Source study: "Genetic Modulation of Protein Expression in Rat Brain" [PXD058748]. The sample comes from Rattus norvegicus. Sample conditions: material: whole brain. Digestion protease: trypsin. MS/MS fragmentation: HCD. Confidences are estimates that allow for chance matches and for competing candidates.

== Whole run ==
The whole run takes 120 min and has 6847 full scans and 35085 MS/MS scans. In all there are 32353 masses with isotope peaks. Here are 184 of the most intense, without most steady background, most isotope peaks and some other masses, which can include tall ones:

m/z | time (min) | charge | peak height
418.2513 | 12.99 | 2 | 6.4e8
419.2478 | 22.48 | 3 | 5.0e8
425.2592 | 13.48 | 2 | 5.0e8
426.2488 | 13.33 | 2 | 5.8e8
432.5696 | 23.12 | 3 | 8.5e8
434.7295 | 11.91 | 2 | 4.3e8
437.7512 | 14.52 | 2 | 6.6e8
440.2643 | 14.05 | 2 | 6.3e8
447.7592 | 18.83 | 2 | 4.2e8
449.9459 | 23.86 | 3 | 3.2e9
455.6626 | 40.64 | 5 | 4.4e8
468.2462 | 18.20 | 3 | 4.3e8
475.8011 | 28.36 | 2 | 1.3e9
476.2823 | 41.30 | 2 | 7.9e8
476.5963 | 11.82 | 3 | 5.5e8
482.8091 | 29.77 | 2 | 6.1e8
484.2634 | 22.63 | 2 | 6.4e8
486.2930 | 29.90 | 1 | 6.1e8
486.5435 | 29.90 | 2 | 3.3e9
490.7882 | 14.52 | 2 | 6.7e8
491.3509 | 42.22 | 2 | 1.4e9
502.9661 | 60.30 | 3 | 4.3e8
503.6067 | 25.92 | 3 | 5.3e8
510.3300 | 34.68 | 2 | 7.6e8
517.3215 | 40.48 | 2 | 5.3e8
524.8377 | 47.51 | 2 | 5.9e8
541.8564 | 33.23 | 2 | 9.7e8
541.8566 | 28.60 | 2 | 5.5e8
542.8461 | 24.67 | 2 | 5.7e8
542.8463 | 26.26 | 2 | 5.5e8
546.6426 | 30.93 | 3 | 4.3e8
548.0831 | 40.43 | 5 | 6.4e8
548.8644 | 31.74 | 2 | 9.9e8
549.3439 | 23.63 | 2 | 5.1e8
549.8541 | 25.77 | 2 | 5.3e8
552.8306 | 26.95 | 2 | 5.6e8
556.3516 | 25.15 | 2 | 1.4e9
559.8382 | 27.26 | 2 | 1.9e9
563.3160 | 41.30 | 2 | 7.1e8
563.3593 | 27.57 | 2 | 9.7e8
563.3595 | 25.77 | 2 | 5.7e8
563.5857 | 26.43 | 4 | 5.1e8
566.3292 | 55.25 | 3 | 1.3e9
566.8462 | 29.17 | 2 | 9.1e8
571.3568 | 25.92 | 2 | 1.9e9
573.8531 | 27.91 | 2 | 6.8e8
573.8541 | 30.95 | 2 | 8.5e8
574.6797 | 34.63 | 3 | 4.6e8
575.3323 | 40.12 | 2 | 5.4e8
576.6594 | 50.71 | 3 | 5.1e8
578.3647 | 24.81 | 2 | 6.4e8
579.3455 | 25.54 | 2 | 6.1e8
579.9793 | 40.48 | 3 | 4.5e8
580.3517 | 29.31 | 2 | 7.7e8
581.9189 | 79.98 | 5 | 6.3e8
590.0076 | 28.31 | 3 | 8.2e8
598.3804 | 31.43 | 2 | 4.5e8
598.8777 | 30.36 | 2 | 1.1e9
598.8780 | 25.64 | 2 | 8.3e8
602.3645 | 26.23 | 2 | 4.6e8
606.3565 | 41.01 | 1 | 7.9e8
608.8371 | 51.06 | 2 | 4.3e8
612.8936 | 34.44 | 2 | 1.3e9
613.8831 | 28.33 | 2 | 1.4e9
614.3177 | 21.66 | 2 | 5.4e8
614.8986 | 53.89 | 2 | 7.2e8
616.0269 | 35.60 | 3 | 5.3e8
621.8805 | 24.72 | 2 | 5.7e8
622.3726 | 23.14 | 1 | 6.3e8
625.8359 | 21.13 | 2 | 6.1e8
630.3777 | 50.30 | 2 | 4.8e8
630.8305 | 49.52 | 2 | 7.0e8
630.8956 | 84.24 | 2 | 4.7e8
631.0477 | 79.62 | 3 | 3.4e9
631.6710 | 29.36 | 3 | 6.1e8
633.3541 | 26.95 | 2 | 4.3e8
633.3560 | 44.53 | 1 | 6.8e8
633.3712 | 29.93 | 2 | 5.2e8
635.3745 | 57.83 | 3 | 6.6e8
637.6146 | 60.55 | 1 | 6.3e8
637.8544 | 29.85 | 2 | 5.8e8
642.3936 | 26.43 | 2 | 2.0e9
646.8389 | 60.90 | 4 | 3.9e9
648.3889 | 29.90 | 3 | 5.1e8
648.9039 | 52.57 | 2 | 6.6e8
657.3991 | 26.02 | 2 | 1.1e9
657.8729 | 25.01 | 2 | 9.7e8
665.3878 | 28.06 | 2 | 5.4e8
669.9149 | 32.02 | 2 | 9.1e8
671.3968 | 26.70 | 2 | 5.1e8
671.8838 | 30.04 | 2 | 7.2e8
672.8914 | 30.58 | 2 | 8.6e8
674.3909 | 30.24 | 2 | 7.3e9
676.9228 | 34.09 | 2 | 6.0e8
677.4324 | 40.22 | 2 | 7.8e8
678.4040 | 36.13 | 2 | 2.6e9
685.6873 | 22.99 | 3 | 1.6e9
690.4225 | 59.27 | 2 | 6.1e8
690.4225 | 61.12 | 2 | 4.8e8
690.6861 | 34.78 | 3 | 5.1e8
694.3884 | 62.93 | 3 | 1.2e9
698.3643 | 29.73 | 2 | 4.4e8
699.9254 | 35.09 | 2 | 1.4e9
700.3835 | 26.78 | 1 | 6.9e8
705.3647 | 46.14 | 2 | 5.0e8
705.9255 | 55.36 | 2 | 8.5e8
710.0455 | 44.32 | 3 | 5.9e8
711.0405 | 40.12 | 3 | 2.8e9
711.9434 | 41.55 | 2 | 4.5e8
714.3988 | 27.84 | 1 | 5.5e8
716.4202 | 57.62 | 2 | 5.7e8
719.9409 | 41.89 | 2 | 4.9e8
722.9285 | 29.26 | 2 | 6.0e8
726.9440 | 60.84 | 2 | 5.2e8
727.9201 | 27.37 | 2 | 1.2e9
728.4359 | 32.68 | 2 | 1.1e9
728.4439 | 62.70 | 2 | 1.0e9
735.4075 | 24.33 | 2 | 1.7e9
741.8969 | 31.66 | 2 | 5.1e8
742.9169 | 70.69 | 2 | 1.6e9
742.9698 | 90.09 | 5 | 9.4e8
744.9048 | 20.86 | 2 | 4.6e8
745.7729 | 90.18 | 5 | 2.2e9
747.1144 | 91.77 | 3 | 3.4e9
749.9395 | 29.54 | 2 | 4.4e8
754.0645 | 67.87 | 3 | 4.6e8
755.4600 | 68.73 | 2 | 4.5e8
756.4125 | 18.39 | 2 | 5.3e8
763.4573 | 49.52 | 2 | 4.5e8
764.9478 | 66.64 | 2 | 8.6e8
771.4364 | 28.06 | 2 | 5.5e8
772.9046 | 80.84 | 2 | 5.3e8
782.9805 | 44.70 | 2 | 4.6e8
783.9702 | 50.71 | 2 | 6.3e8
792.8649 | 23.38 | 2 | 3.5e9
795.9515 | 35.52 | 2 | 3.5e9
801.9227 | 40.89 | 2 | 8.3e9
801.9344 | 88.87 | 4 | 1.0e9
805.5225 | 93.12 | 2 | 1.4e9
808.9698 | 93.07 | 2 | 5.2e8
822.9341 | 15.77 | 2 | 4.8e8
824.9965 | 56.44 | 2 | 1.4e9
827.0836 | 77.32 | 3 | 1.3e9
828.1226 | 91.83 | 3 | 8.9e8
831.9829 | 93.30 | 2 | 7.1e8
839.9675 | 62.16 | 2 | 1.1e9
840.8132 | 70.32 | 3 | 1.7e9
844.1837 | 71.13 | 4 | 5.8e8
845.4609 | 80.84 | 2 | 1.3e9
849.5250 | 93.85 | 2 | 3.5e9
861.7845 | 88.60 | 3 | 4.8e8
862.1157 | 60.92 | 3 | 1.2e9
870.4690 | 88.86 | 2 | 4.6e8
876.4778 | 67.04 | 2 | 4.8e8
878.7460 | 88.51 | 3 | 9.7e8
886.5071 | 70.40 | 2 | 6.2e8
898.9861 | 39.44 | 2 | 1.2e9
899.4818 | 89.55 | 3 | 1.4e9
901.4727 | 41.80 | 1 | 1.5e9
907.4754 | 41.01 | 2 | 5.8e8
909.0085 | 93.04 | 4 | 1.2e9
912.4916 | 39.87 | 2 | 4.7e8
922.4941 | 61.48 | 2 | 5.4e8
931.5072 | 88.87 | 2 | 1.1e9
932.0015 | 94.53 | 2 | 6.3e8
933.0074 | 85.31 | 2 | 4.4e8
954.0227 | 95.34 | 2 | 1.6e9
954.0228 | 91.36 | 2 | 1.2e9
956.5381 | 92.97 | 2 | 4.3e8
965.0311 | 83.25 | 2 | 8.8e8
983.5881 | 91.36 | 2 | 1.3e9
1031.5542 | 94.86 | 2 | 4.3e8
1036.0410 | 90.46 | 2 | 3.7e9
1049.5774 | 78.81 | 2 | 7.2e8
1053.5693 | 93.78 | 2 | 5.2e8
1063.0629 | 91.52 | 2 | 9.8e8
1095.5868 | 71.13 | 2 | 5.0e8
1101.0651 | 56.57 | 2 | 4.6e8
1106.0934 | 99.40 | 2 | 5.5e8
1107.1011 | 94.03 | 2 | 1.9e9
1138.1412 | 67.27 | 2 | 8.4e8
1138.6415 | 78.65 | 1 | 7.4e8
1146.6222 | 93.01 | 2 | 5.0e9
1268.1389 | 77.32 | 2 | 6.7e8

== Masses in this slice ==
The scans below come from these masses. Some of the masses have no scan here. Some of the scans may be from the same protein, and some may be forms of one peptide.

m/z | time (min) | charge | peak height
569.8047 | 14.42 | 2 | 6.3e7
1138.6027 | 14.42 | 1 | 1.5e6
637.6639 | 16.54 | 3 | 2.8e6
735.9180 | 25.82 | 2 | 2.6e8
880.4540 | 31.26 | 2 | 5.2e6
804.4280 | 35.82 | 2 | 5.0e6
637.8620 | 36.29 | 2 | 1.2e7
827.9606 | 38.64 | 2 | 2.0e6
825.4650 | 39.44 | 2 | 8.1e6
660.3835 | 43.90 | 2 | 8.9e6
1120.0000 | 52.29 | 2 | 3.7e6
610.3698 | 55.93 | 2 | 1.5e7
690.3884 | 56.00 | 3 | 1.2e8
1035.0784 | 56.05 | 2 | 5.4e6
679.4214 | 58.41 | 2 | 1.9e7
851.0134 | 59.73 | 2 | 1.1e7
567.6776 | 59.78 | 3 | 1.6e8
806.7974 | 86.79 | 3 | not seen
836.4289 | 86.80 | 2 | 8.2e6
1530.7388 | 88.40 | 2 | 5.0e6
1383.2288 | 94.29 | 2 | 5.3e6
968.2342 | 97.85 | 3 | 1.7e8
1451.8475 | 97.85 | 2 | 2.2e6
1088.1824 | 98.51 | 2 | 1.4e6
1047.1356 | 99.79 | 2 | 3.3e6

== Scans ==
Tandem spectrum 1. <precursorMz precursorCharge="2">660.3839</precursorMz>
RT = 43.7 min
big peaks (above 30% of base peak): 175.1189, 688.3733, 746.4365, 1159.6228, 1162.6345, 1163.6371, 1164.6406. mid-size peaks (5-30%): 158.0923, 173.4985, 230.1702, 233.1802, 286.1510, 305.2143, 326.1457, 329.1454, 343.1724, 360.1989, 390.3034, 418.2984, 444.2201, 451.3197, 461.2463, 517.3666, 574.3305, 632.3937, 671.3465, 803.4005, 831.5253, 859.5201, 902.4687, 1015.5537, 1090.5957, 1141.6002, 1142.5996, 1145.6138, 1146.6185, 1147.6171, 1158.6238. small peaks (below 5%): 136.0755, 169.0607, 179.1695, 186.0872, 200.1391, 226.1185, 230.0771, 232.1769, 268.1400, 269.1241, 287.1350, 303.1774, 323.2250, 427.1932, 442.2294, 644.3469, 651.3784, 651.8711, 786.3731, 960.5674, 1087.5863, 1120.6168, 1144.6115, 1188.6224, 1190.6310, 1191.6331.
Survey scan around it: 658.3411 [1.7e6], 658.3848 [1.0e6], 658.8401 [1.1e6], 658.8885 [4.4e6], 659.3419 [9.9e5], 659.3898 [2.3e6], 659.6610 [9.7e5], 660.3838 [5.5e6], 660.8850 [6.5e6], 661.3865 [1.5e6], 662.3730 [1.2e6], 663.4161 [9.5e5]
Matches:
#1 (tmtpro)-LQEALGTQR	35%
#2 (tmtpro)-QLEALGTQR	20%
#3 (tmtpro)-QLEALTGQR	10%
The order of two neighbouring residues is in doubt.
Assignments under the best match:
175.1189: y1 +R
303.1774: y2 +Q
461.2463: y4 +GT
574.3305: y5 +L
902.4687: y8 +QEA
418.2984: b1 +(tmtpro)-L
746.4365: b4 +QEA
859.5201: b5 +L
158.0923: y1-NH3
286.1510: y2-NH3
444.2201: y4-NH3
390.3034: a1
831.5253: a5
651.3784: parent-H2O++
651.8711: parent-NH3++
269.1241: GTQ-H2O internal
287.1350: GTQ internal
329.1454: QEA internal
442.2294: QEAL internal
305.2143: intact tag

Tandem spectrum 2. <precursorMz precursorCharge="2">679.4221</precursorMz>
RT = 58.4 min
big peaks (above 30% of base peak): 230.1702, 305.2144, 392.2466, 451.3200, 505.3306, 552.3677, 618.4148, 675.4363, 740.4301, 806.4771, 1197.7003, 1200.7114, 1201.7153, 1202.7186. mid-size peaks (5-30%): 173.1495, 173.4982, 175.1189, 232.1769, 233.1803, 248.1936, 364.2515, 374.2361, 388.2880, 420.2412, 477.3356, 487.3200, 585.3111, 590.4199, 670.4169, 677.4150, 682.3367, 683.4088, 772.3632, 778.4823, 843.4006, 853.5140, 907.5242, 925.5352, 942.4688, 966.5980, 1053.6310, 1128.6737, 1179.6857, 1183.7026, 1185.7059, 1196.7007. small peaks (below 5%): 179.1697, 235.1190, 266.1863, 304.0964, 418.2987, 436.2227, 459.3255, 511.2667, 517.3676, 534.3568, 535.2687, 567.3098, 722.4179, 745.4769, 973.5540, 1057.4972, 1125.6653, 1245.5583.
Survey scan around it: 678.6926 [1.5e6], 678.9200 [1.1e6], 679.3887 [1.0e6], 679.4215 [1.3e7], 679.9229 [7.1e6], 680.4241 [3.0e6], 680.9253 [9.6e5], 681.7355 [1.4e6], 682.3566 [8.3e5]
Matches:
#1 (tmtpro)-SLIGMTK(tmtpro)	99%
From: Sorting nexin-1 (Snx1, Q99N27)
Assignments:
451.3200: y1 +K(tmtpro)
552.3677: y2 +T
683.4088: y3 +M
740.4301: y4 +G
853.5140: y5 +I
966.5980: y6 +L
392.2466: b1 +(tmtpro)-S
505.3306: b2 +L
618.4148: b3 +I
675.4363: b4 +G
806.4771: b5 +M
907.5242: b6 +T
534.3568: y2-H2O
722.4179: y4-H2O
487.3200: b2-H2O
364.2515: a1
477.3356: a2
590.4199: a3
778.4823: a5
670.4169: parent-H2O++
305.2144: intact tag

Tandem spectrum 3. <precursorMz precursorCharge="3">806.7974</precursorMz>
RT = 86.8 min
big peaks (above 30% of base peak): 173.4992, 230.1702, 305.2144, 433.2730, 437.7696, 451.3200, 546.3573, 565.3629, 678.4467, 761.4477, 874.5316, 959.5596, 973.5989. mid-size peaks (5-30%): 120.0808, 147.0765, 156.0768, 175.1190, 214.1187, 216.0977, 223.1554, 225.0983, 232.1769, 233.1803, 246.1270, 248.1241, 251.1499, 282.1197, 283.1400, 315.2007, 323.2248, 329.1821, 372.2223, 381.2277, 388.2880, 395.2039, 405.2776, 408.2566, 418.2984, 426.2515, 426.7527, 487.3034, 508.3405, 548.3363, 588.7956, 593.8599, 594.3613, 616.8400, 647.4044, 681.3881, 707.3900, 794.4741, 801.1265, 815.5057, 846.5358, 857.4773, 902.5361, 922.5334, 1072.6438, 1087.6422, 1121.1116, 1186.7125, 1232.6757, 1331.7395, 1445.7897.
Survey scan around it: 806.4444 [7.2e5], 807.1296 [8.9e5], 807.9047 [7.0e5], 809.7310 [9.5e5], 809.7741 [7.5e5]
Matches:
#1 (tmtpro)-QLTNLVNVC(cam)LGSHINK(tmtpro)	99%
From: Syndetin (Vps50, F1LSG8)
Assignments:
451.3200: y1 +K(tmtpro)
565.3629: y2 +N
678.4467: y3 +I
815.5057: y4 +H
408.2566: y4++
902.5361: y5 +S
959.5596: y6 +G
1072.6438: y7 +L
1232.6757: y8 +C(cam)
616.8400: y8++
1331.7395: y9 +V
1445.7897: y10 +N
433.2730: b1 +(tmtpro)-Q
546.3573: b2 +L
647.4044: b3 +T
761.4477: b4 +N
874.5316: b5 +L
973.5989: b6 +V
1087.6422: b7 +N
1186.7125: b8 +V
548.3363: y2-NH3
405.2776: a1
846.5358: a5
801.1265: parent-NH3+++
214.1187: VN internal
216.0977: TN internal
223.1554: HI-CO internal
225.0983: SH internal
251.1499: HI internal
282.1197: GSH internal
329.1821: LTN internal
395.2039: LGSH internal
305.2144: intact tag

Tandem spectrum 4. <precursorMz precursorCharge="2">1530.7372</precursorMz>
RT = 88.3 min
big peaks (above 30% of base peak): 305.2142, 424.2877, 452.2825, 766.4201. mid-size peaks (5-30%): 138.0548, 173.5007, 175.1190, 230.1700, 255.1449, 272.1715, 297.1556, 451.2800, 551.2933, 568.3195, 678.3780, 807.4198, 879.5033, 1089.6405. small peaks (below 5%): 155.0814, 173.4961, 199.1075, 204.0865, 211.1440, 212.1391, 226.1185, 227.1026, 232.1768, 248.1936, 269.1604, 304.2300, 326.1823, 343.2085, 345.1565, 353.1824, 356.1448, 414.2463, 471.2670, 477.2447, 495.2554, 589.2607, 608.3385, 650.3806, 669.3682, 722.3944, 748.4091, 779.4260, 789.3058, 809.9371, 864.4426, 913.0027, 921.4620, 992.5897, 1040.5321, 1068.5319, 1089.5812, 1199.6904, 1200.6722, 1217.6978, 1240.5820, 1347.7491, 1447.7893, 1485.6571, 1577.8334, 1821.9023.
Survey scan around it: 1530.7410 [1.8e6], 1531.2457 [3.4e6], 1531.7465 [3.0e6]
Matches:
#1 (tmtpro)-FPEEGGFGDEDETEQPLLPTPGAAPR	99%
From: SH3 and multiple ankyrin repeat domains protein 2 (Shank2, Q9QX74)
Assignments:
175.1190: y1 +R
272.1715: y2 +P
343.2085: y3 +A
414.2463: y4 +A
471.2670: y5 +G
568.3195: y6 +P
669.3682: y7 +T
766.4201: y8 +P
879.5033: y9 +L
992.5897: y10 +L
1089.6405: y11 +P
1217.6978: y12 +Q
1447.7893: y14 +TE
452.2825: b1 +(tmtpro)-F
678.3780: b3 +PE
807.4198: b4 +E
864.4426: b5 +G
921.4620: b6 +G
1068.5319: b7 +F
1240.5820: b9 +GD
255.1449: y2-NH3
326.1823: y3-NH3
551.2933: y6-NH3
748.4091: y8-H2O
1199.6904: y12-H2O
1200.6722: y12-NH3
424.2877: a1
650.3806: a3
779.4260: a4
1040.5321: a7
155.0814: PG internal
199.1075: PT internal
211.1440: PL internal
226.1185: QP internal
227.1026: PE internal
297.1556: PGAA internal
353.1824: PTPG internal
356.1448: PEE internal
495.2554: PTPGAA internal
305.2142: intact tag

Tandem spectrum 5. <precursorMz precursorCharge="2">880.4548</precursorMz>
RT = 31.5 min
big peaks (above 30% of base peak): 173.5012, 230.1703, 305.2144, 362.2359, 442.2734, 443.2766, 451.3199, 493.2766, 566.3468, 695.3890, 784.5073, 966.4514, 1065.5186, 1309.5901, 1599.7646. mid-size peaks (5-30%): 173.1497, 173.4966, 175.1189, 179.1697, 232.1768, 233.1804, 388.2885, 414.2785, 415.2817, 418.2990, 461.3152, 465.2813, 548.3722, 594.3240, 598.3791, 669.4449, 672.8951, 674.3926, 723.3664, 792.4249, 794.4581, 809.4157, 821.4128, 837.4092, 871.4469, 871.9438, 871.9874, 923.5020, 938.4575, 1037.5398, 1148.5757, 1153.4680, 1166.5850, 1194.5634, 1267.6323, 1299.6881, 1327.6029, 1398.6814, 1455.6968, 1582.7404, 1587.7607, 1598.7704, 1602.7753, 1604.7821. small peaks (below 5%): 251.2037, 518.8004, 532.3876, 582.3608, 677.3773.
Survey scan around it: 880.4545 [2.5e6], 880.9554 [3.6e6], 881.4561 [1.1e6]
Matches:
#1 (tmtpro)-GMTENEVEDK(tmtpro)	99%
From: Cullin 2 (Cul2, D4A0H4)
Assignments:
451.3199: y1 +K(tmtpro)
566.3468: y2 +D
695.3890: y3 +E
794.4581: y4 +V
923.5020: y5 +E
1037.5398: y6 +N
1166.5850: y7 +E
1267.6323: y8 +T
1398.6814: y9 +M
362.2359: b1 +(tmtpro)-G
493.2766: b2 +M
594.3240: b3 +T
723.3664: b4 +E
837.4092: b5 +N
966.4514: b6 +E
1065.5186: b7 +V
1194.5634: b8 +E
1309.5901: b9 +D
677.3773: y3-H2O
1148.5757: y7-H2O
465.2813: a2
809.4157: a5
938.4575: a6
871.4469: parent-H2O++
871.9438: parent-NH3++
305.2144: intact tag

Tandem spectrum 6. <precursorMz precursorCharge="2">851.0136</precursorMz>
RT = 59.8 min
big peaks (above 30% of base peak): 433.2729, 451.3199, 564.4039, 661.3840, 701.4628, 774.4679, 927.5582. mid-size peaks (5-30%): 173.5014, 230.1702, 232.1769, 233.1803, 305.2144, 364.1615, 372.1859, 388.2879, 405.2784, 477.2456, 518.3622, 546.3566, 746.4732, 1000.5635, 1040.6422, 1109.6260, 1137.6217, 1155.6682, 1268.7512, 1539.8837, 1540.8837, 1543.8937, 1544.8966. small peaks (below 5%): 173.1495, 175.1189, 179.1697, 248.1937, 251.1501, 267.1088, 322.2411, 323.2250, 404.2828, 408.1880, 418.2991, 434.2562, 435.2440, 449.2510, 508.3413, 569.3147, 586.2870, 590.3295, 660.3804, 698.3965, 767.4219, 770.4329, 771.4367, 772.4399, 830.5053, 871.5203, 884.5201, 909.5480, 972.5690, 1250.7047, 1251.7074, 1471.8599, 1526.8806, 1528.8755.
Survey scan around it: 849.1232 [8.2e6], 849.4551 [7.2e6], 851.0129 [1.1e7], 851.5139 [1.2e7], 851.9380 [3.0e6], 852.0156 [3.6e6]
Matches:
#1 (tmtpro)-QLDLPEHLK(tmtpro)	99%
From: Riboflavin kinase (Rfk, F7FDV5)
Assignments:
451.3199: y1 +K(tmtpro)
564.4039: y2 +L
701.4628: y3 +H
830.5053: y4 +E
927.5582: y5 +P
1040.6422: y6 +L
1155.6682: y7 +D
1268.7512: y8 +L
433.2729: b1 +(tmtpro)-Q
546.3566: b2 +L
661.3840: b3 +D
774.4679: b4 +L
871.5203: b5 +P
1000.5635: b6 +E
1137.6217: b7 +H
569.3147: b7++
1250.7047: b8 +L
909.5480: y5-H2O
405.2784: a1
518.3622: a2
746.4732: a4
972.5690: a6
1109.6260: a7
251.1501: HL internal
267.1088: EH internal
364.1615: PEH internal
477.2456: LPEH internal
305.2144: intact tag
1251.7074: b8 isotope

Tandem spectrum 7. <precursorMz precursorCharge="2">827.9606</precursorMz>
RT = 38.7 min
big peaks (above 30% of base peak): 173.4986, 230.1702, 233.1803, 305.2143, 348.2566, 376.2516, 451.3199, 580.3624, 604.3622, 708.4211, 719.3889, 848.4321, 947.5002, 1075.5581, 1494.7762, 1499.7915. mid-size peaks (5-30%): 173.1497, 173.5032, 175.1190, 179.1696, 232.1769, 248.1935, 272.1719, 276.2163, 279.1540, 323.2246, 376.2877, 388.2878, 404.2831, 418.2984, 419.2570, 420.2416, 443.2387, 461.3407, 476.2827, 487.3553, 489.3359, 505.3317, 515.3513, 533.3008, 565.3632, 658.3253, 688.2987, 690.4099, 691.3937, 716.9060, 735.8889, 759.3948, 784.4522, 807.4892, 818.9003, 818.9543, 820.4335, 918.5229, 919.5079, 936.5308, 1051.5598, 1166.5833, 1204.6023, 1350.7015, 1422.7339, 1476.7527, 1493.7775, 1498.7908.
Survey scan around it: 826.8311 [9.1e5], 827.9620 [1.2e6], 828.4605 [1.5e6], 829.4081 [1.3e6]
Matches:
#1 (tmtpro)-ALDDEVQEK(tmtpro)	99%
From: Ciliary rootlet coiled-coil, rootletin family member 2 (Crocc2, A0A8I6ABS7)
Assignments:
451.3199: y1 +K(tmtpro)
580.3624: y2 +E
708.4211: y3 +Q
807.4892: y4 +V
936.5308: y5 +E
1051.5598: y6 +D
1166.5833: y7 +D
376.2516: b1 +(tmtpro)-A
489.3359: b2 +L
604.3622: b3 +D
719.3889: b4 +D
848.4321: b5 +E
947.5002: b6 +V
1075.5581: b7 +Q
1204.6023: b8 +E
690.4099: y3-H2O
691.3937: y3-NH3
918.5229: y5-H2O
919.5079: y5-NH3
348.2566: a1
461.3407: a2
820.4335: a5
818.9543: parent-H2O++
305.2143: intact tag

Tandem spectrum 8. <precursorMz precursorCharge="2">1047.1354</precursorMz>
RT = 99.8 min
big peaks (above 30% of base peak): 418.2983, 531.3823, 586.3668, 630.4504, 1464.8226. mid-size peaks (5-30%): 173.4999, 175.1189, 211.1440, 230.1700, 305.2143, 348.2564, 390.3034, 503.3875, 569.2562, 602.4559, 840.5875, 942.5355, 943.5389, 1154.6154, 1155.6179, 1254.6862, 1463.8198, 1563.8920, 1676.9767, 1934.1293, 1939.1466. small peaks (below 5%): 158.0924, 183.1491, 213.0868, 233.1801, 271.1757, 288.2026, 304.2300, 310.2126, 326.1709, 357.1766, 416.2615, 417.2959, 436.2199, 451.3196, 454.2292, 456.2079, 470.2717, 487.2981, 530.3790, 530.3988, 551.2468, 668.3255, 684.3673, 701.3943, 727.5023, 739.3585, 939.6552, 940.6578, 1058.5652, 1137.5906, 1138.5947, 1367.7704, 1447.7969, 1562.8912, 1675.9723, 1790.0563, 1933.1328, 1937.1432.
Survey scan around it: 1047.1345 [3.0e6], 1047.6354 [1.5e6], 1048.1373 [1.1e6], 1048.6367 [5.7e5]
Matches:
#1 (tmtpro)-LLVPLVPDLQDVAQLR	99%
From: Extended synaptotagmin-1 (Esyt1, A6KSE8)
Assignments:
175.1189: y1 +R
288.2026: y2 +L
416.2615: y3 +Q
487.2981: y4 +A
586.3668: y5 +V
701.3943: y6 +D
942.5355: y8 +LQ
1154.6154: y10 +PD
1463.8198: y13 +PLV
1562.8912: y14 +V
1675.9723: y15 +L
418.2983: b1 +(tmtpro)-L
531.3823: b2 +L
630.4504: b3 +V
727.5023: b4 +P
840.5875: b5 +L
939.6552: b6 +V
158.0924: y1-NH3
271.1757: y2-NH3
470.2717: y4-NH3
684.3673: y6-NH3
1137.5906: y10-NH3
390.3034: a1
503.3875: a2
602.4559: a3
183.1491: PL-CO internal
211.1440: PL internal
213.0868: PD internal
310.2126: LVP internal
326.1709: PDL internal
357.1766: DLQ internal
454.2292: PDLQ internal
569.2562: PDLQD internal
668.3255: PDLQDV internal
305.2143: intact tag
940.6578: b6 isotope
943.5389: y8 isotope
1138.5947: y10-NH3 isotope

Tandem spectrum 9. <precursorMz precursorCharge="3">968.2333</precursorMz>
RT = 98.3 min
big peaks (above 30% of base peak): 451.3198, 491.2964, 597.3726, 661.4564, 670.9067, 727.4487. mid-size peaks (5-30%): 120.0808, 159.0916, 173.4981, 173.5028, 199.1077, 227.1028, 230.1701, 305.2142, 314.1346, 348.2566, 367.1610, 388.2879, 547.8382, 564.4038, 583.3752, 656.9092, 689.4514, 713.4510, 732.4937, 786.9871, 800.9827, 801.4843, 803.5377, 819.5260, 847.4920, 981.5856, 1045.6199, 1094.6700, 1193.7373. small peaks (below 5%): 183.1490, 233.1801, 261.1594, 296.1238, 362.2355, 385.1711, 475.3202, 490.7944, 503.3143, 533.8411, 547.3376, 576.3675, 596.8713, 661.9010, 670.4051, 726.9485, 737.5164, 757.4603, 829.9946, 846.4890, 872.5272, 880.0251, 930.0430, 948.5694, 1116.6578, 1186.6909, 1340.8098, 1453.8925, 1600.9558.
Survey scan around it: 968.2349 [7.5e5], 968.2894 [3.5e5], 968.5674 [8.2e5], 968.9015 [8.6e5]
Matches:
#1 (tmtpro)-K(tmtpro)EDLVFIFWAPESAPLK(tmtpro)	99%
From: Cofilin-1 (Cfl1, P45592)
Assignments:
451.3198: y1 +K(tmtpro)
564.4038: y2 +L
661.4564: y3 +P
732.4937: y4 +A
819.5260: y5 +S
948.5694: y6 +E
1045.6199: y7 +P
1116.6578: y8 +A
737.5164: b1 +(tmtpro)-K(tmtpro)
981.5856: b3 +ED
491.2964: b3++
1094.6700: b4 +L
547.8382: b4++
1193.7373: b5 +V
597.3726: b5++
1340.8098: b6 +F
670.9067: b6++
1453.8925: b7 +I
727.4487: b7++
1600.9558: b8 +F
800.9827: b8++
661.9010: b6-H2O++
199.1077: PE-CO internal
227.1028: PE internal
261.1594: FI internal
296.1238: PES-H2O internal
314.1346: PES internal
385.1711: APES internal
120.0808: F immonium
159.0916: W immonium
305.2142: intact tag
801.4843: b8++ isotope

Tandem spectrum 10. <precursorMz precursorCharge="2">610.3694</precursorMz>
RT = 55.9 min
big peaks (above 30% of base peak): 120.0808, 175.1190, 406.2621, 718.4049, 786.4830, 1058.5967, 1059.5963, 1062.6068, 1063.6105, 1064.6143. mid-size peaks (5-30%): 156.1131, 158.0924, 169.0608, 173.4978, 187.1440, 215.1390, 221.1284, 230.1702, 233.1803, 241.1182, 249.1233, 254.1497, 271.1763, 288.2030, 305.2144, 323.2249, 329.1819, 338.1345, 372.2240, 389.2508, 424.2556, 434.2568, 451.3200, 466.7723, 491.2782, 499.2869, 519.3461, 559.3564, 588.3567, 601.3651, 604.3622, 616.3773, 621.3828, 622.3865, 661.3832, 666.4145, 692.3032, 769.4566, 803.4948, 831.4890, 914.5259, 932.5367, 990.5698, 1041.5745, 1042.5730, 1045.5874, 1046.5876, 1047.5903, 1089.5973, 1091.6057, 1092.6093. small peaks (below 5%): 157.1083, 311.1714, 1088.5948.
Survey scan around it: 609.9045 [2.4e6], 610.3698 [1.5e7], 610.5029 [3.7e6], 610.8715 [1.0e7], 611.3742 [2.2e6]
Matches:
#1 (tmtpro)-EGLGGLTLR	99%
From: Microtubule-associated serine/threonine-protein kinase 1 (Mast1, Q810W7)
Assignments:
175.1190: y1 +R
288.2030: y2 +L
389.2508: y3 +T
559.3564: y5 +GL
616.3773: y6 +G
786.4830: y8 +GL
434.2568: b1 +(tmtpro)-E
491.2782: b2 +G
604.3622: b3 +L
661.3832: b4 +G
718.4049: b5 +G
831.4890: b6 +L
932.5367: b7 +T
157.1083: y1-H2O
158.0924: y1-NH3
271.1763: y2-NH3
372.2240: y3-NH3
769.4566: y8-NH3
914.5259: b7-H2O
406.2621: a1
803.4948: a6
601.3651: parent-H2O++
329.1819: GGLT internal
305.2144: intact tag

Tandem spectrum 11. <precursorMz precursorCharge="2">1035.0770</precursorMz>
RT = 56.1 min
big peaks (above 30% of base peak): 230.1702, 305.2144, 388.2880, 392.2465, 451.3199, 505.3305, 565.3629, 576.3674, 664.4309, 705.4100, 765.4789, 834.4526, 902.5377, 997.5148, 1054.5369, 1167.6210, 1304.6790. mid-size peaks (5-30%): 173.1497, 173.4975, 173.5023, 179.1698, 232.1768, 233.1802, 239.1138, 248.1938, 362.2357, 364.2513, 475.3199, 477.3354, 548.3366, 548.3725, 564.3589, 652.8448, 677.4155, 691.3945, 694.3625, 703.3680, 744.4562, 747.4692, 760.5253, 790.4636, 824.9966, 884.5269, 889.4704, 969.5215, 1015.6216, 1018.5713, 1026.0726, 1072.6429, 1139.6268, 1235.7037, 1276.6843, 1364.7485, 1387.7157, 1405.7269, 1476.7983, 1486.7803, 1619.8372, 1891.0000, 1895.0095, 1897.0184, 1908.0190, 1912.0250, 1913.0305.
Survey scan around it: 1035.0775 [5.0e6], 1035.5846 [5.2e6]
Matches:
#1 (tmtpro)-SLAEEYGLHTVNK(tmtpro)	99%
From: NEDD8-activating enzyme E1 regulatory subunit (Nae1, A1L122)
Assignments:
451.3199: y1 +K(tmtpro)
565.3629: y2 +N
664.4309: y3 +V
765.4789: y4 +T
902.5377: y5 +H
1015.6216: y6 +L
1072.6429: y7 +G
1235.7037: y8 +Y
1364.7485: y9 +E
392.2465: b1 +(tmtpro)-S
505.3305: b2 +L
576.3674: b3 +A
705.4100: b4 +E
834.4526: b5 +E
997.5148: b6 +Y
1054.5369: b7 +G
1167.6210: b8 +L
1304.6790: b9 +H
652.8448: b9++
1405.7269: b10 +T
703.3680: b10++
548.3366: y2-NH3
747.4692: y4-H2O
884.5269: y5-H2O
1387.7157: b10-H2O
694.3625: b10-H2O++
1486.7803: b11-H2O
364.2513: a1
477.3354: a2
548.3725: a3
677.4155: a4
969.5215: a6
1139.6268: a8
1276.6843: a9
1026.0726: parent-H2O++
239.1138: HT internal
305.2144: intact tag

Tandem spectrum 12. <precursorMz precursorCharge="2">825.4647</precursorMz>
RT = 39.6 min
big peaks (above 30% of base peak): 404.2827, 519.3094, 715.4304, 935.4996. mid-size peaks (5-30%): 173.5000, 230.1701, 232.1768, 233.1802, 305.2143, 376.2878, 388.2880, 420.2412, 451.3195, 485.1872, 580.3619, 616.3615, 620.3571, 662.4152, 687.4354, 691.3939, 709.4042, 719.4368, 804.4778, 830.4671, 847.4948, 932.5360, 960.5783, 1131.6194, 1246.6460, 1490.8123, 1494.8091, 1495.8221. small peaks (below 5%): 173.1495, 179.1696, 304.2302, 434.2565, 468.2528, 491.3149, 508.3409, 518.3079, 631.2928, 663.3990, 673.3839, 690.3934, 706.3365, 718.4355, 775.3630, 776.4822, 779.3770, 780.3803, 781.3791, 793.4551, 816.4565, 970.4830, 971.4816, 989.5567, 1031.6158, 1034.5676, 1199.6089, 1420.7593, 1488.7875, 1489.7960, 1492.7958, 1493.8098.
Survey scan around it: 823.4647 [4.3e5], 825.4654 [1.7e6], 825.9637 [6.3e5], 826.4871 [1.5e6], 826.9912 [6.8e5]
Matches:
#1 (tmtpro)-VDPVPEEEK(tmtpro)	99%
From: Coiled-coil domain containing 177 (Ccdc177, D4A8V2)
Assignments:
451.3195: y1 +K(tmtpro)
580.3619: y2 +E
709.4042: y3 +E
935.4996: y5 +PE
468.2528: y5++
1034.5676: y6 +V
1131.6194: y7 +P
1246.6460: y8 +D
404.2827: b1 +(tmtpro)-V
519.3094: b2 +D
616.3615: b3 +P
715.4304: b4 +V
1199.6089: b8
691.3939: y3-H2O
376.2878: a1
491.3149: a2
687.4354: a4
816.4565: parent-H2O++
485.1872: PEEE internal
305.2143: intact tag

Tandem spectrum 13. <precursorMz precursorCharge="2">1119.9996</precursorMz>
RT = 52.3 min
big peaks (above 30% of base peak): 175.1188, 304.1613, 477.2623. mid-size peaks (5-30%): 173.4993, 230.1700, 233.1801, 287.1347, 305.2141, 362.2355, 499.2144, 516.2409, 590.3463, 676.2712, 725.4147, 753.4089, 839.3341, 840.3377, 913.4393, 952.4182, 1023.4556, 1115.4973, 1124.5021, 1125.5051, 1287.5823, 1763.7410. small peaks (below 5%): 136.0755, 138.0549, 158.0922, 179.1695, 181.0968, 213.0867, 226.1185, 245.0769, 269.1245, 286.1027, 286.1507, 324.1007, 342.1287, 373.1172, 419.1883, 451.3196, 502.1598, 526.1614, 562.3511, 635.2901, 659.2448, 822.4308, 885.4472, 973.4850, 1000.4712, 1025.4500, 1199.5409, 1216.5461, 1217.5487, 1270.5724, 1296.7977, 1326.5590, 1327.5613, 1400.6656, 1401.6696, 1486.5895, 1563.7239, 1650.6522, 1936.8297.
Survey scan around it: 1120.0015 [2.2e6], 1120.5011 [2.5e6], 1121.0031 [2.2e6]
Matches:
#1 (tmtpro)-GDIYC(cam)SDTALYC(cam)PDER	99%
From: Brain-enriched guanylate kinase-associated protein (Begain, O88881)
Assignments:
175.1188: y1 +R
304.1613: y2 +E
419.1883: y3 +D
516.2409: y4 +P
676.2712: y5 +C(cam)
839.3341: y6 +Y
952.4182: y7 +L
1023.4556: y8 +A
1124.5021: y9 +T
1326.5590: y11 +SD
1486.5895: y12 +C(cam)
362.2355: b1 +(tmtpro)-G
477.2623: b2 +D
590.3463: b3 +I
753.4089: b4 +Y
913.4393: b5 +C(cam)
1000.4712: b6 +S
1115.4973: b7 +D
1216.5461: b8 +T
1287.5823: b9 +A
1400.6656: b10 +L
1563.7239: b11 +Y
158.0922: y1-NH3
286.1507: y2-H2O
287.1347: y2-NH3
499.2144: y4-NH3
659.2448: y5-NH3
562.3511: a3
725.4147: a4
885.4472: a5
213.0867: PD internal
245.0769: DE internal
324.1007: YC(cam) internal
342.1287: PDE internal
373.1172: C(cam)PD internal
502.1598: C(cam)PDE internal
526.1614: YC(cam)SD internal
136.0755: Y immonium
305.2141: intact tag
1217.5487: b8 isotope
1327.5613: y11 isotope
1401.6696: b10 isotope

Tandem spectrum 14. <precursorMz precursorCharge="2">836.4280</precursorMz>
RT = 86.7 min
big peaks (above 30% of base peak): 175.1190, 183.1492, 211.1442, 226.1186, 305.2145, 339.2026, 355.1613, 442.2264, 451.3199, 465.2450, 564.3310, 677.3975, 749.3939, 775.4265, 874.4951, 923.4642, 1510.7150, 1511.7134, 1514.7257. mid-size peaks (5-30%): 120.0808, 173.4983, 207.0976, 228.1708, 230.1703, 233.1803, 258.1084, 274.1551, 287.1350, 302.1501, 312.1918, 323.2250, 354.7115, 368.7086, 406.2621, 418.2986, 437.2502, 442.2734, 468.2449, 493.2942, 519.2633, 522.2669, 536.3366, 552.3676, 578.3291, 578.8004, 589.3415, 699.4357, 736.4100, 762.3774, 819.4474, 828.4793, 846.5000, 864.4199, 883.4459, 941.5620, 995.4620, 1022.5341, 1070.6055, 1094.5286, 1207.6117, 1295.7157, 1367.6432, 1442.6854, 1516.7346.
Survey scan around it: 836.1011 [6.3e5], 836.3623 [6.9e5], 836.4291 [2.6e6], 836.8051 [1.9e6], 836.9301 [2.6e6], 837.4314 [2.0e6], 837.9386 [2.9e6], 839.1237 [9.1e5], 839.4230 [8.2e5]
Matches:
#1 (tmtpro)-C(cam)LVMDVQAFER	99%
From: cAMP-dependent protein kinase type II-alpha regulatory subunit (Prkar2a, P12368)
Assignments:
175.1190: y1 +R
522.2669: y4 +AFE
749.3939: y6 +VQ
864.4199: y7 +D
995.4620: y8 +M
1094.5286: y9 +V
1207.6117: y10 +L
465.2450: b1 +(tmtpro)-C(cam)
578.3291: b2 +L
677.3975: b3 +V
923.4642: b5 +MD
1022.5341: b6 +V
287.1350: y2-NH3
437.2502: a1
120.0808: F immonium
305.2145: intact tag

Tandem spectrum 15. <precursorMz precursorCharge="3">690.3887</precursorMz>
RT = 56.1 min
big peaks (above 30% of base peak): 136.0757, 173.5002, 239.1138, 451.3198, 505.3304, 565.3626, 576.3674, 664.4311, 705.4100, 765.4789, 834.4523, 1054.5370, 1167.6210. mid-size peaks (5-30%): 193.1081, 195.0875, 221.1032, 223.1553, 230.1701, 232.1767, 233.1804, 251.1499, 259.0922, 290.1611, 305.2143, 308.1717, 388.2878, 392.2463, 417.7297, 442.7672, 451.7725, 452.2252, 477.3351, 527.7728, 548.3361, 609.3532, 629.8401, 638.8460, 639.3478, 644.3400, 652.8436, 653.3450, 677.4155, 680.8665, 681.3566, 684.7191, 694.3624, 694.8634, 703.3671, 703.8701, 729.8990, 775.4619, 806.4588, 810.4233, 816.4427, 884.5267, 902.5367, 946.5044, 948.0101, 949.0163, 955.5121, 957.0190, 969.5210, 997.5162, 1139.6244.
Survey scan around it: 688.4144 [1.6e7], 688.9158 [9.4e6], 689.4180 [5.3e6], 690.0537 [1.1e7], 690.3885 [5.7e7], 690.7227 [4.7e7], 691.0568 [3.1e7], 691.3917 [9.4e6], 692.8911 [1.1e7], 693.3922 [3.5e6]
The same neutral mass as scan 11, in a different charge state and at about the same time. The peaks in common include that scan's b8, b9++, b10++, y1, y2, y3, y4 and y5.
Matches:
#1 (tmtpro)-SLAEEYGLHTVNK(tmtpro)	99%
From: NEDD8-activating enzyme E1 regulatory subunit (Nae1, A1L122)
Assignments:
451.3198: y1 +K(tmtpro)
565.3626: y2 +N
664.4311: y3 +V
765.4789: y4 +T
902.5367: y5 +H
451.7725: y5++
392.2463: b1 +(tmtpro)-S
505.3304: b2 +L
576.3674: b3 +A
705.4100: b4 +E
834.4523: b5 +E
997.5162: b6 +Y
1054.5370: b7 +G
1167.6210: b8 +L
652.8436: b9++ +H
703.3671: b10++ +T
548.3361: y2-NH3
884.5267: y5-H2O
442.7672: y5-H2O++
609.3532: y8-H2O++
816.4427: b5-H2O
694.3624: b10-H2O++
477.3351: a2
677.4155: a4
806.4588: a5
969.5210: a6
1139.6244: a8
684.7191: parent-NH3+++
221.1032: HT-H2O internal
223.1553: LH-CO internal
239.1138: HT internal
251.1499: LH internal
259.0922: EE internal
308.1717: GLH internal
452.2252: HTVN internal
136.0757: Y immonium
305.2143: intact tag
653.3450: b9++ isotope
694.8634: b10-H2O++ isotope
703.8701: b10++ isotope

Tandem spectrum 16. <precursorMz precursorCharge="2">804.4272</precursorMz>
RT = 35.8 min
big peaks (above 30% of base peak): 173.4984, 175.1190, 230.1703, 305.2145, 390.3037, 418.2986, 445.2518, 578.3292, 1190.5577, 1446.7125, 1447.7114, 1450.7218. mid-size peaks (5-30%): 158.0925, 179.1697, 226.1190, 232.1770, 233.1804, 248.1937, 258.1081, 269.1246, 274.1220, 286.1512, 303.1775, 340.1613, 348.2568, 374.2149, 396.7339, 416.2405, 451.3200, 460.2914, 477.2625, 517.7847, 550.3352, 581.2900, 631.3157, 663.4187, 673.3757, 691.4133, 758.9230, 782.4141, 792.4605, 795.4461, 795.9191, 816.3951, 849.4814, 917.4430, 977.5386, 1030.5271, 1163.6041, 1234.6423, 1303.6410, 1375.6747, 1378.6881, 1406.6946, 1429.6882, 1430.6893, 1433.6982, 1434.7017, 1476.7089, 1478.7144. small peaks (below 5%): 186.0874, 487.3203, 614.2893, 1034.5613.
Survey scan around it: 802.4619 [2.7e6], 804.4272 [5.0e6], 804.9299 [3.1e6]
Matches:
#1 (tmtpro)-LC(cam)LTGQGEAAQR	99%
From: 4-hydroxy-2-oxoglutarate aldolase, mitochondrial (Hoga1, A6JHA2)
Assignments:
175.1190: y1 +R
303.1775: y2 +Q
374.2149: y3 +A
445.2518: y4 +A
631.3157: y6 +GE
816.3951: y8 +GQ
917.4430: y9 +T
1030.5271: y10 +L
1190.5577: y11 +C(cam)
418.2986: b1 +(tmtpro)-L
578.3292: b2 +C(cam)
691.4133: b3 +L
792.4605: b4 +T
849.4814: b5 +G
977.5386: b6 +Q
1034.5613: b7 +G
1163.6041: b8 +E
1234.6423: b9 +A
158.0925: y1-NH3
286.1512: y2-NH3
614.2893: y6-NH3
390.3037: a1
550.3352: a2
663.4187: a3
795.9191: parent-NH3++
186.0874: GQ internal
258.1081: GEA internal
274.1220: C(cam)L internal
305.2145: intact tag

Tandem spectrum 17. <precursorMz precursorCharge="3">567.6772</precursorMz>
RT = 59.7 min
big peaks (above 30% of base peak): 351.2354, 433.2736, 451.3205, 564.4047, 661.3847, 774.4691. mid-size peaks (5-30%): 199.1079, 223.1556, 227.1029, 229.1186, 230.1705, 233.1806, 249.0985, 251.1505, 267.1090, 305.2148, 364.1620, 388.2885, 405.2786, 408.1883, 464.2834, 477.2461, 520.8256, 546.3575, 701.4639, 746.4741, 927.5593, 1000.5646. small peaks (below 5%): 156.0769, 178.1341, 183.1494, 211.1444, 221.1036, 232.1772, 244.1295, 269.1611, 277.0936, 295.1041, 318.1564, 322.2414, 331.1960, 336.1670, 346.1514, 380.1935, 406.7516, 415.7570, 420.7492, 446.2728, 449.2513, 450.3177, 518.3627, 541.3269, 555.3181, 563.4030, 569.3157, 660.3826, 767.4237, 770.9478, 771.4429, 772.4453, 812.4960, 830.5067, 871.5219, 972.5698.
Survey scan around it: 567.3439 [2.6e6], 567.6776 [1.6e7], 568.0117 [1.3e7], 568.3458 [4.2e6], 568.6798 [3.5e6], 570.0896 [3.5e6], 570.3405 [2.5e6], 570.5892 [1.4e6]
The same neutral mass as scan 6, at another charge and at about the same time. The peaks in common include that scan's b5, b6, b7++, y1, y2, y3, y4 and y5.
Matches:
#1 (tmtpro)-QLDLPEHLK(tmtpro)	99%
From: Riboflavin kinase (Rfk, F7FDV5)
Assignments:
451.3205: y1 +K(tmtpro)
564.4047: y2 +L
701.4639: y3 +H
351.2354: y3++
830.5067: y4 +E
415.7570: y4++
927.5593: y5 +P
464.2834: y5++
520.8256: y6++ +L
433.2736: b1 +(tmtpro)-Q
546.3575: b2 +L
661.3847: b3 +D
774.4691: b4 +L
871.5219: b5 +P
1000.5646: b6 +E
569.3157: b7++ +H
812.4960: y4-H2O
406.7516: y4-H2O++
405.2786: a1
518.3627: a2
746.4741: a4
972.5698: a6
183.1494: LP-CO internal
199.1079: PE-CO internal
211.1444: LP internal
223.1556: HL-CO internal
227.1029: PE internal
229.1186: LD internal
249.0985: EH-H2O internal
251.1505: HL internal
267.1090: EH internal
346.1514: PEH-H2O internal
364.1620: PEH internal
380.1935: EHL internal
477.2461: LPEH internal
305.2148: intact tag

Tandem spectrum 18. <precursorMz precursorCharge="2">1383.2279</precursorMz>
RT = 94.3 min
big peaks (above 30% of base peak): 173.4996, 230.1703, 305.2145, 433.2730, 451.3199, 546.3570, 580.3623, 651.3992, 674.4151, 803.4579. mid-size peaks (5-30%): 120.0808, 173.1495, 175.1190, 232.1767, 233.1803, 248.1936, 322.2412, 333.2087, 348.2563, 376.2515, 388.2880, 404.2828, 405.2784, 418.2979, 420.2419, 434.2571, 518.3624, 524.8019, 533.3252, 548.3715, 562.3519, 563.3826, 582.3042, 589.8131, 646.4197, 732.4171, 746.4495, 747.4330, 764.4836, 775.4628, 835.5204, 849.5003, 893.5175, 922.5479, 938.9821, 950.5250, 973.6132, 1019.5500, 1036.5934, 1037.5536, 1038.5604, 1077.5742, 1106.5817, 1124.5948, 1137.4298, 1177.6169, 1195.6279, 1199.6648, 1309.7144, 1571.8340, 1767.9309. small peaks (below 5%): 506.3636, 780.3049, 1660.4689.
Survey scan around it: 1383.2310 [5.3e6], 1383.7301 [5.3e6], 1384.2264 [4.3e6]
Matches:
#1 (tmtpro)-QLQEFSSAIEEYNSALAEK(tmtpro)	99%
From: Centromere/kinetochore protein zw10 homolog (Zw10, Q4V8C2)
Assignments:
451.3199: y1 +K(tmtpro)
580.3623: y2 +E
651.3992: y3 +A
764.4836: y4 +L
835.5204: y5 +A
922.5479: y6 +S
1036.5934: y7 +N
1199.6648: y8 +Y
433.2730: b1 +(tmtpro)-Q
546.3570: b2 +L
674.4151: b3 +Q
803.4579: b4 +E
950.5250: b5 +F
1037.5536: b6 +S
1124.5948: b7 +S
1195.6279: b8 +A
562.3519: y2-H2O
1019.5500: b6-H2O
1106.5817: b7-H2O
1177.6169: b8-H2O
405.2784: a1
518.3624: a2
646.4197: a3
775.4628: a4
120.0808: F immonium
305.2145: intact tag
1038.5604: b6 isotope

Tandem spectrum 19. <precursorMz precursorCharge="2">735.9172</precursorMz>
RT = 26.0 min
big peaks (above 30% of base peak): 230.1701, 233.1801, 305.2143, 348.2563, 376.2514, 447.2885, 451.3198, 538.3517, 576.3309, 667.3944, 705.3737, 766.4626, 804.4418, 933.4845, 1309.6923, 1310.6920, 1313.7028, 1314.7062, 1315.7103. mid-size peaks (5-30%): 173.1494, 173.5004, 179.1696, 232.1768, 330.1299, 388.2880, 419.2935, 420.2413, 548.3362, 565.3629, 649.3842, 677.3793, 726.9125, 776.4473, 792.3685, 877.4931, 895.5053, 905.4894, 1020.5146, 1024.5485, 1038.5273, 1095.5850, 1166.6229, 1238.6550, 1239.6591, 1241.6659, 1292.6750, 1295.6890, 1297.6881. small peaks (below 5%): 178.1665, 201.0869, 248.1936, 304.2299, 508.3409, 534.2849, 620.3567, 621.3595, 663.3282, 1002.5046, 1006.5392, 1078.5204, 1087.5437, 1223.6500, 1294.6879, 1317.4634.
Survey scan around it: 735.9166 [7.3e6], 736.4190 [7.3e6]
Matches:
#1 (tmtpro)-AAEEVESK(tmtpro)	99%
From: Coiled-coil-helix-coiled-coil-helix domain containing 3 (Chchd3, A0A8I6AD55)
Assignments:
451.3198: y1 +K(tmtpro)
538.3517: y2 +S
667.3944: y3 +E
766.4626: y4 +V
895.5053: y5 +E
1024.5485: y6 +E
1095.5850: y7 +A
376.2514: b1 +(tmtpro)-A
447.2885: b2 +A
576.3309: b3 +E
705.3737: b4 +E
804.4418: b5 +V
933.4845: b6 +E
1020.5146: b7 +S
649.3842: y3-H2O
877.4931: y5-H2O
1006.5392: y6-H2O
1002.5046: b7-H2O
348.2563: a1
419.2935: a2
548.3362: a3
677.3793: a4
776.4473: a5
905.4894: a6
726.9125: parent-H2O++
201.0869: AE internal
330.1299: AEE internal
305.2143: intact tag

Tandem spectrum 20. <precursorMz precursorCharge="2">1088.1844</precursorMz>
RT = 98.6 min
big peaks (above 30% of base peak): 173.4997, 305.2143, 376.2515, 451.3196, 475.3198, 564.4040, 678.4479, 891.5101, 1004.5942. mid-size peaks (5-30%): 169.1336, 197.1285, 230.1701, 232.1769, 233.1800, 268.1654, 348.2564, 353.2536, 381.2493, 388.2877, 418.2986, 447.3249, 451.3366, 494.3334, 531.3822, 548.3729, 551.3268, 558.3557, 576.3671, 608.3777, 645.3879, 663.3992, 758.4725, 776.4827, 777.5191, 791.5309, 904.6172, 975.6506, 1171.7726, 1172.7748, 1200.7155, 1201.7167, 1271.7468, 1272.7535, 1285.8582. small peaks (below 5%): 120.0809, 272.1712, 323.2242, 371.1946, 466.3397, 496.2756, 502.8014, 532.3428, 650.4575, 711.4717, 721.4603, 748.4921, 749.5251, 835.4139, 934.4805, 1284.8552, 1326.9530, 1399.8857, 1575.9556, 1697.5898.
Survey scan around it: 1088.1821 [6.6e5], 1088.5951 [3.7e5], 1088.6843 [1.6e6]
Matches:
#1 (tmtpro)-AVTSLDLPVAIINLK(tmtpro)	99%
From: tRNA 4-demethylwyosine synthase (AdoMet-dependent) (Tyw1, A0ABZ3NNP0)
Assignments:
451.3196: y1 +K(tmtpro)
564.4040: y2 +L
678.4479: y3 +N
791.5309: y4 +I
904.6172: y5 +I
975.6506: y6 +A
1171.7726: y8 +PV
1284.8552: y9 +L
1399.8857: y10 +D
376.2515: b1 +(tmtpro)-A
475.3198: b2 +V
576.3671: b3 +T
663.3992: b4 +S
776.4827: b5 +L
891.5101: b6 +D
1004.5942: b7 +L
1200.7155: b9 +PV
1271.7468: b10 +A
558.3557: b3-H2O
645.3879: b4-H2O
758.4725: b5-H2O
348.2564: a1
447.3249: a2
548.3729: a3
748.4921: a5
169.1336: PV-CO internal
197.1285: PV internal
268.1654: PVA internal
381.2493: LPVA internal
494.3334: PVAII internal
608.3777: PVAIIN internal
305.2143: intact tag
1172.7748: y8 isotope
1201.7167: b9 isotope
1272.7535: b10 isotope

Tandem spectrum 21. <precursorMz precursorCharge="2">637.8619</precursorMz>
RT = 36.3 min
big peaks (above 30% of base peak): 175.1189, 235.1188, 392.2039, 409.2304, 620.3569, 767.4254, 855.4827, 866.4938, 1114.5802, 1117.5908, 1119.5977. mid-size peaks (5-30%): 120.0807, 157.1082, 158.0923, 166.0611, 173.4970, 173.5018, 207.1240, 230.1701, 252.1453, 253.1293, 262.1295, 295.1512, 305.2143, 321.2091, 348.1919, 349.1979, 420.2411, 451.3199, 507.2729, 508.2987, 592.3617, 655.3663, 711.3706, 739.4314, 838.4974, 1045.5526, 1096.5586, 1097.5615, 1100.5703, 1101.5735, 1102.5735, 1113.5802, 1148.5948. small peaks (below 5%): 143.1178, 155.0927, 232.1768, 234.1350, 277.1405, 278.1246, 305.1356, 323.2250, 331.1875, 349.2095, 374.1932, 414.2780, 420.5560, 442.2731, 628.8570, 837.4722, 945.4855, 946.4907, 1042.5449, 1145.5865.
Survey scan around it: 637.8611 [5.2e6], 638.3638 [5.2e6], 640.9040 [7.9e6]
Matches:
#1 (tmtpro)-DSLFVPHR	99%
From: Sodium channel protein type 2 subunit alpha (Scn2a, P04775) (or a close relative)
Assignments:
175.1189: y1 +R
409.2304: y3 +PH
508.2987: y4 +V
655.3663: y5 +F
855.4827: y7 +SL
420.2411: b1 +(tmtpro)-D
507.2729: b2 +S
620.3569: b3 +L
767.4254: b4 +F
866.4938: b5 +V
157.1082: y1-H2O
158.0923: y1-NH3
295.1512: y2-NH3
392.2039: y3-NH3
837.4722: y7-H2O
592.3617: a3
739.4314: a4
838.4974: a5
628.8570: parent-H2O++
207.1240: PH-CO internal
235.1188: PH internal
348.1919: SLF internal
120.0807: F immonium
305.2143: intact tag

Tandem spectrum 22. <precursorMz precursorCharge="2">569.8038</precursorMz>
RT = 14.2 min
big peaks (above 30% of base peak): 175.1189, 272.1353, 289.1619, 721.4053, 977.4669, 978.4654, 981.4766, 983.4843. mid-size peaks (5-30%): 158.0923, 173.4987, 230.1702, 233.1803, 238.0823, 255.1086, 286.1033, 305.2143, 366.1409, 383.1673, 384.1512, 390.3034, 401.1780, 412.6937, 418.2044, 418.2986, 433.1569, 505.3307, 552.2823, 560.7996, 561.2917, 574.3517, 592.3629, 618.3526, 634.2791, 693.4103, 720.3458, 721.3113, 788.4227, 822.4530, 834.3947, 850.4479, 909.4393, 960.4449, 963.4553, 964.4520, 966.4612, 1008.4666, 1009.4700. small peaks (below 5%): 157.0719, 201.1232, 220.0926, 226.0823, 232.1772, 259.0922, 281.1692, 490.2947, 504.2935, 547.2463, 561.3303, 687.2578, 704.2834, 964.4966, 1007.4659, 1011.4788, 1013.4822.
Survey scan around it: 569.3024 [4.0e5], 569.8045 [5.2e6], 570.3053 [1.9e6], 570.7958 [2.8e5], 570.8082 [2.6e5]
Matches:
#1 (tmtpro)-ISSEENR	99%
From: Coiled-coil-helix-coiled-coil-helix domain containing 3 (Chchd3, A0A8I6AD55)
Assignments:
175.1189: y1 +R
289.1619: y2 +N
418.2044: y3 +E
547.2463: y4 +E
634.2791: y5 +S
721.3113: y6 +S
418.2986: b1 +(tmtpro)-I
505.3307: b2 +S
592.3629: b3 +S
721.4053: b4 +E
850.4479: b5 +E
964.4966: b6 +N
158.0923: y1-NH3
272.1353: y2-NH3
401.1780: y3-NH3
704.2834: y6-NH3
574.3517: b3-H2O
390.3034: a1
693.4103: a4
822.4530: a5
560.7996: parent-H2O++
561.2917: parent-NH3++
259.0922: EE internal
433.1569: SSEE internal
305.2143: intact tag

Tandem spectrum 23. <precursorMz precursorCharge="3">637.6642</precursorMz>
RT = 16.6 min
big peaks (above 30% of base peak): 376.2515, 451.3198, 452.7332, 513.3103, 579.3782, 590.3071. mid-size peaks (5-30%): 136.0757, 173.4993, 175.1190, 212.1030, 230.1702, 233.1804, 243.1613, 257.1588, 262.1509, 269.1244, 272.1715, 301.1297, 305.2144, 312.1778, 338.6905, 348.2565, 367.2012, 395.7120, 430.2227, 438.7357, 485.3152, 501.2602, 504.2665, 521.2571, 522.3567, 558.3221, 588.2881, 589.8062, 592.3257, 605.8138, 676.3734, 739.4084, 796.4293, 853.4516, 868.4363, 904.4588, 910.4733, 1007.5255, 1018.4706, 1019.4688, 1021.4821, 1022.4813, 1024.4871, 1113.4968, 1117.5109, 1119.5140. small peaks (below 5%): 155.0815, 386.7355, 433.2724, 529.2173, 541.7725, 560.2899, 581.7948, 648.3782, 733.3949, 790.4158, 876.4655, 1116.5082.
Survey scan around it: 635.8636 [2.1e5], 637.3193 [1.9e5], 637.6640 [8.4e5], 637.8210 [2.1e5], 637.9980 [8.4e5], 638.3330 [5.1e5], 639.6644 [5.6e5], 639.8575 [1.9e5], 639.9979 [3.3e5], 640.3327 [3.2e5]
Matches:
#1 (tmtpro)-AHYGGNPGGGC(cam)GAK(tmtpro)	99%
From: Leucine-rich repeat-containing protein 4B (Lrrc4b, P0CC10)
Assignments:
451.3198: y1 +K(tmtpro)
522.3567: y2 +A
579.3782: y3 +G
739.4084: y4 +C(cam)
796.4293: y5 +G
853.4516: y6 +G
910.4733: y7 +G
1007.5255: y8 +P
504.2665: y8++
376.2515: b1 +(tmtpro)-A
513.3103: b2 +H
257.1588: b2++
676.3734: b3 +Y
338.6905: b3++
733.3949: b4 +G
367.2012: b4++
790.4158: b5 +G
395.7120: b5++
904.4588: b6 +N
452.7332: b6++
501.2602: b7++ +P
521.2571: b8-NH3++
348.2565: a1
485.3152: a2
648.3782: a3
876.4655: a6
155.0815: PG internal
212.1030: NP internal
269.1244: GNP internal
301.1297: HY internal
136.0757: Y immonium
305.2144: intact tag

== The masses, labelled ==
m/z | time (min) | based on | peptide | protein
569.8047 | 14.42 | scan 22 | (tmtpro)-ISSEENR | Chchd3
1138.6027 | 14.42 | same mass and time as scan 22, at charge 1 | (tmtpro)-ISSEENR | Chchd3
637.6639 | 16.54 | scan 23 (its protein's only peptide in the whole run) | (tmtpro)-AHYGGNPGGGC(cam)GAK(tmtpro) | Lrrc4b (rests on one peptide)
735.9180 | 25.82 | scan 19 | (tmtpro)-AAEEVESK(tmtpro) | Chchd3
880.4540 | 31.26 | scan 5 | (tmtpro)-GMTENEVEDK(tmtpro) | Cul2
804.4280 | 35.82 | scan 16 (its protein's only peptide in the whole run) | (tmtpro)-LC(cam)LTGQGEAAQR | Hoga1 (rests on one peptide)
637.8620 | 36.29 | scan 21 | (tmtpro)-DSLFVPHR | Scn2a (or a close relative)
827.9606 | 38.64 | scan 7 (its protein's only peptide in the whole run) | (tmtpro)-ALDDEVQEK(tmtpro) | Crocc2 (rests on one peptide)
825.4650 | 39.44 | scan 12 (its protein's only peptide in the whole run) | (tmtpro)-VDPVPEEEK(tmtpro) | Ccdc177 (rests on one peptide)
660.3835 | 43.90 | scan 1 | (tmtpro)-LQEALGTQR (only a guess) | -
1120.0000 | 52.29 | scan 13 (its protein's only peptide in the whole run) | (tmtpro)-GDIYC(cam)SDTALYC(cam)PDER | Begain (rests on one peptide)
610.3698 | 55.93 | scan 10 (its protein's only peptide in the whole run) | (tmtpro)-EGLGGLTLR | Mast1 (rests on one peptide)
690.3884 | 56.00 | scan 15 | (tmtpro)-SLAEEYGLHTVNK(tmtpro) | Nae1
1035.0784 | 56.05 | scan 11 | (tmtpro)-SLAEEYGLHTVNK(tmtpro) | Nae1
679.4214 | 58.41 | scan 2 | (tmtpro)-SLIGMTK(tmtpro) | Snx1
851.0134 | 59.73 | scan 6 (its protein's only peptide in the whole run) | (tmtpro)-QLDLPEHLK(tmtpro) | Rfk (rests on one peptide)
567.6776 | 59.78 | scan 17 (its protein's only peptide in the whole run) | (tmtpro)-QLDLPEHLK(tmtpro) | Rfk (rests on one peptide)
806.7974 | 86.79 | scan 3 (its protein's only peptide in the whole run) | (tmtpro)-QLTNLVNVC(cam)LGSHINK(tmtpro) | Vps50 (rests on one peptide)
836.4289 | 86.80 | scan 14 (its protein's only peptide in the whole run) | (tmtpro)-C(cam)LVMDVQAFER | Prkar2a (rests on one peptide)
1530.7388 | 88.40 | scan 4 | (tmtpro)-FPEEGGFGDEDETEQPLLPTPGAAPR | Shank2
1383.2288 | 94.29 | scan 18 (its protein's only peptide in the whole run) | (tmtpro)-QLQEFSSAIEEYNSALAEK(tmtpro) | Zw10 (rests on one peptide)
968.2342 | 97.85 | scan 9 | (tmtpro)-K(tmtpro)EDLVFIFWAPESAPLK(tmtpro) | Cfl1
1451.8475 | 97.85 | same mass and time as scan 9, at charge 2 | (tmtpro)-K(tmtpro)EDLVFIFWAPESAPLK(tmtpro) | Cfl1
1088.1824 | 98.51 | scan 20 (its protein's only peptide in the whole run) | (tmtpro)-AVTSLDLPVAIINLK(tmtpro) | Tyw1 (rests on one peptide)
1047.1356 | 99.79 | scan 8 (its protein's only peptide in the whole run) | (tmtpro)-LLVPLVPDLQDVAQLR | Esyt1 (rests on one peptide)

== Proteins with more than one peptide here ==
- Scans 19 and 22: 2 peptides of Coiled-coil-helix-coiled-coil-helix domain containing 3 (Chchd3, A0A8I6AD55). These scans cover residues 111-117 and 171-178 of its 232 residues.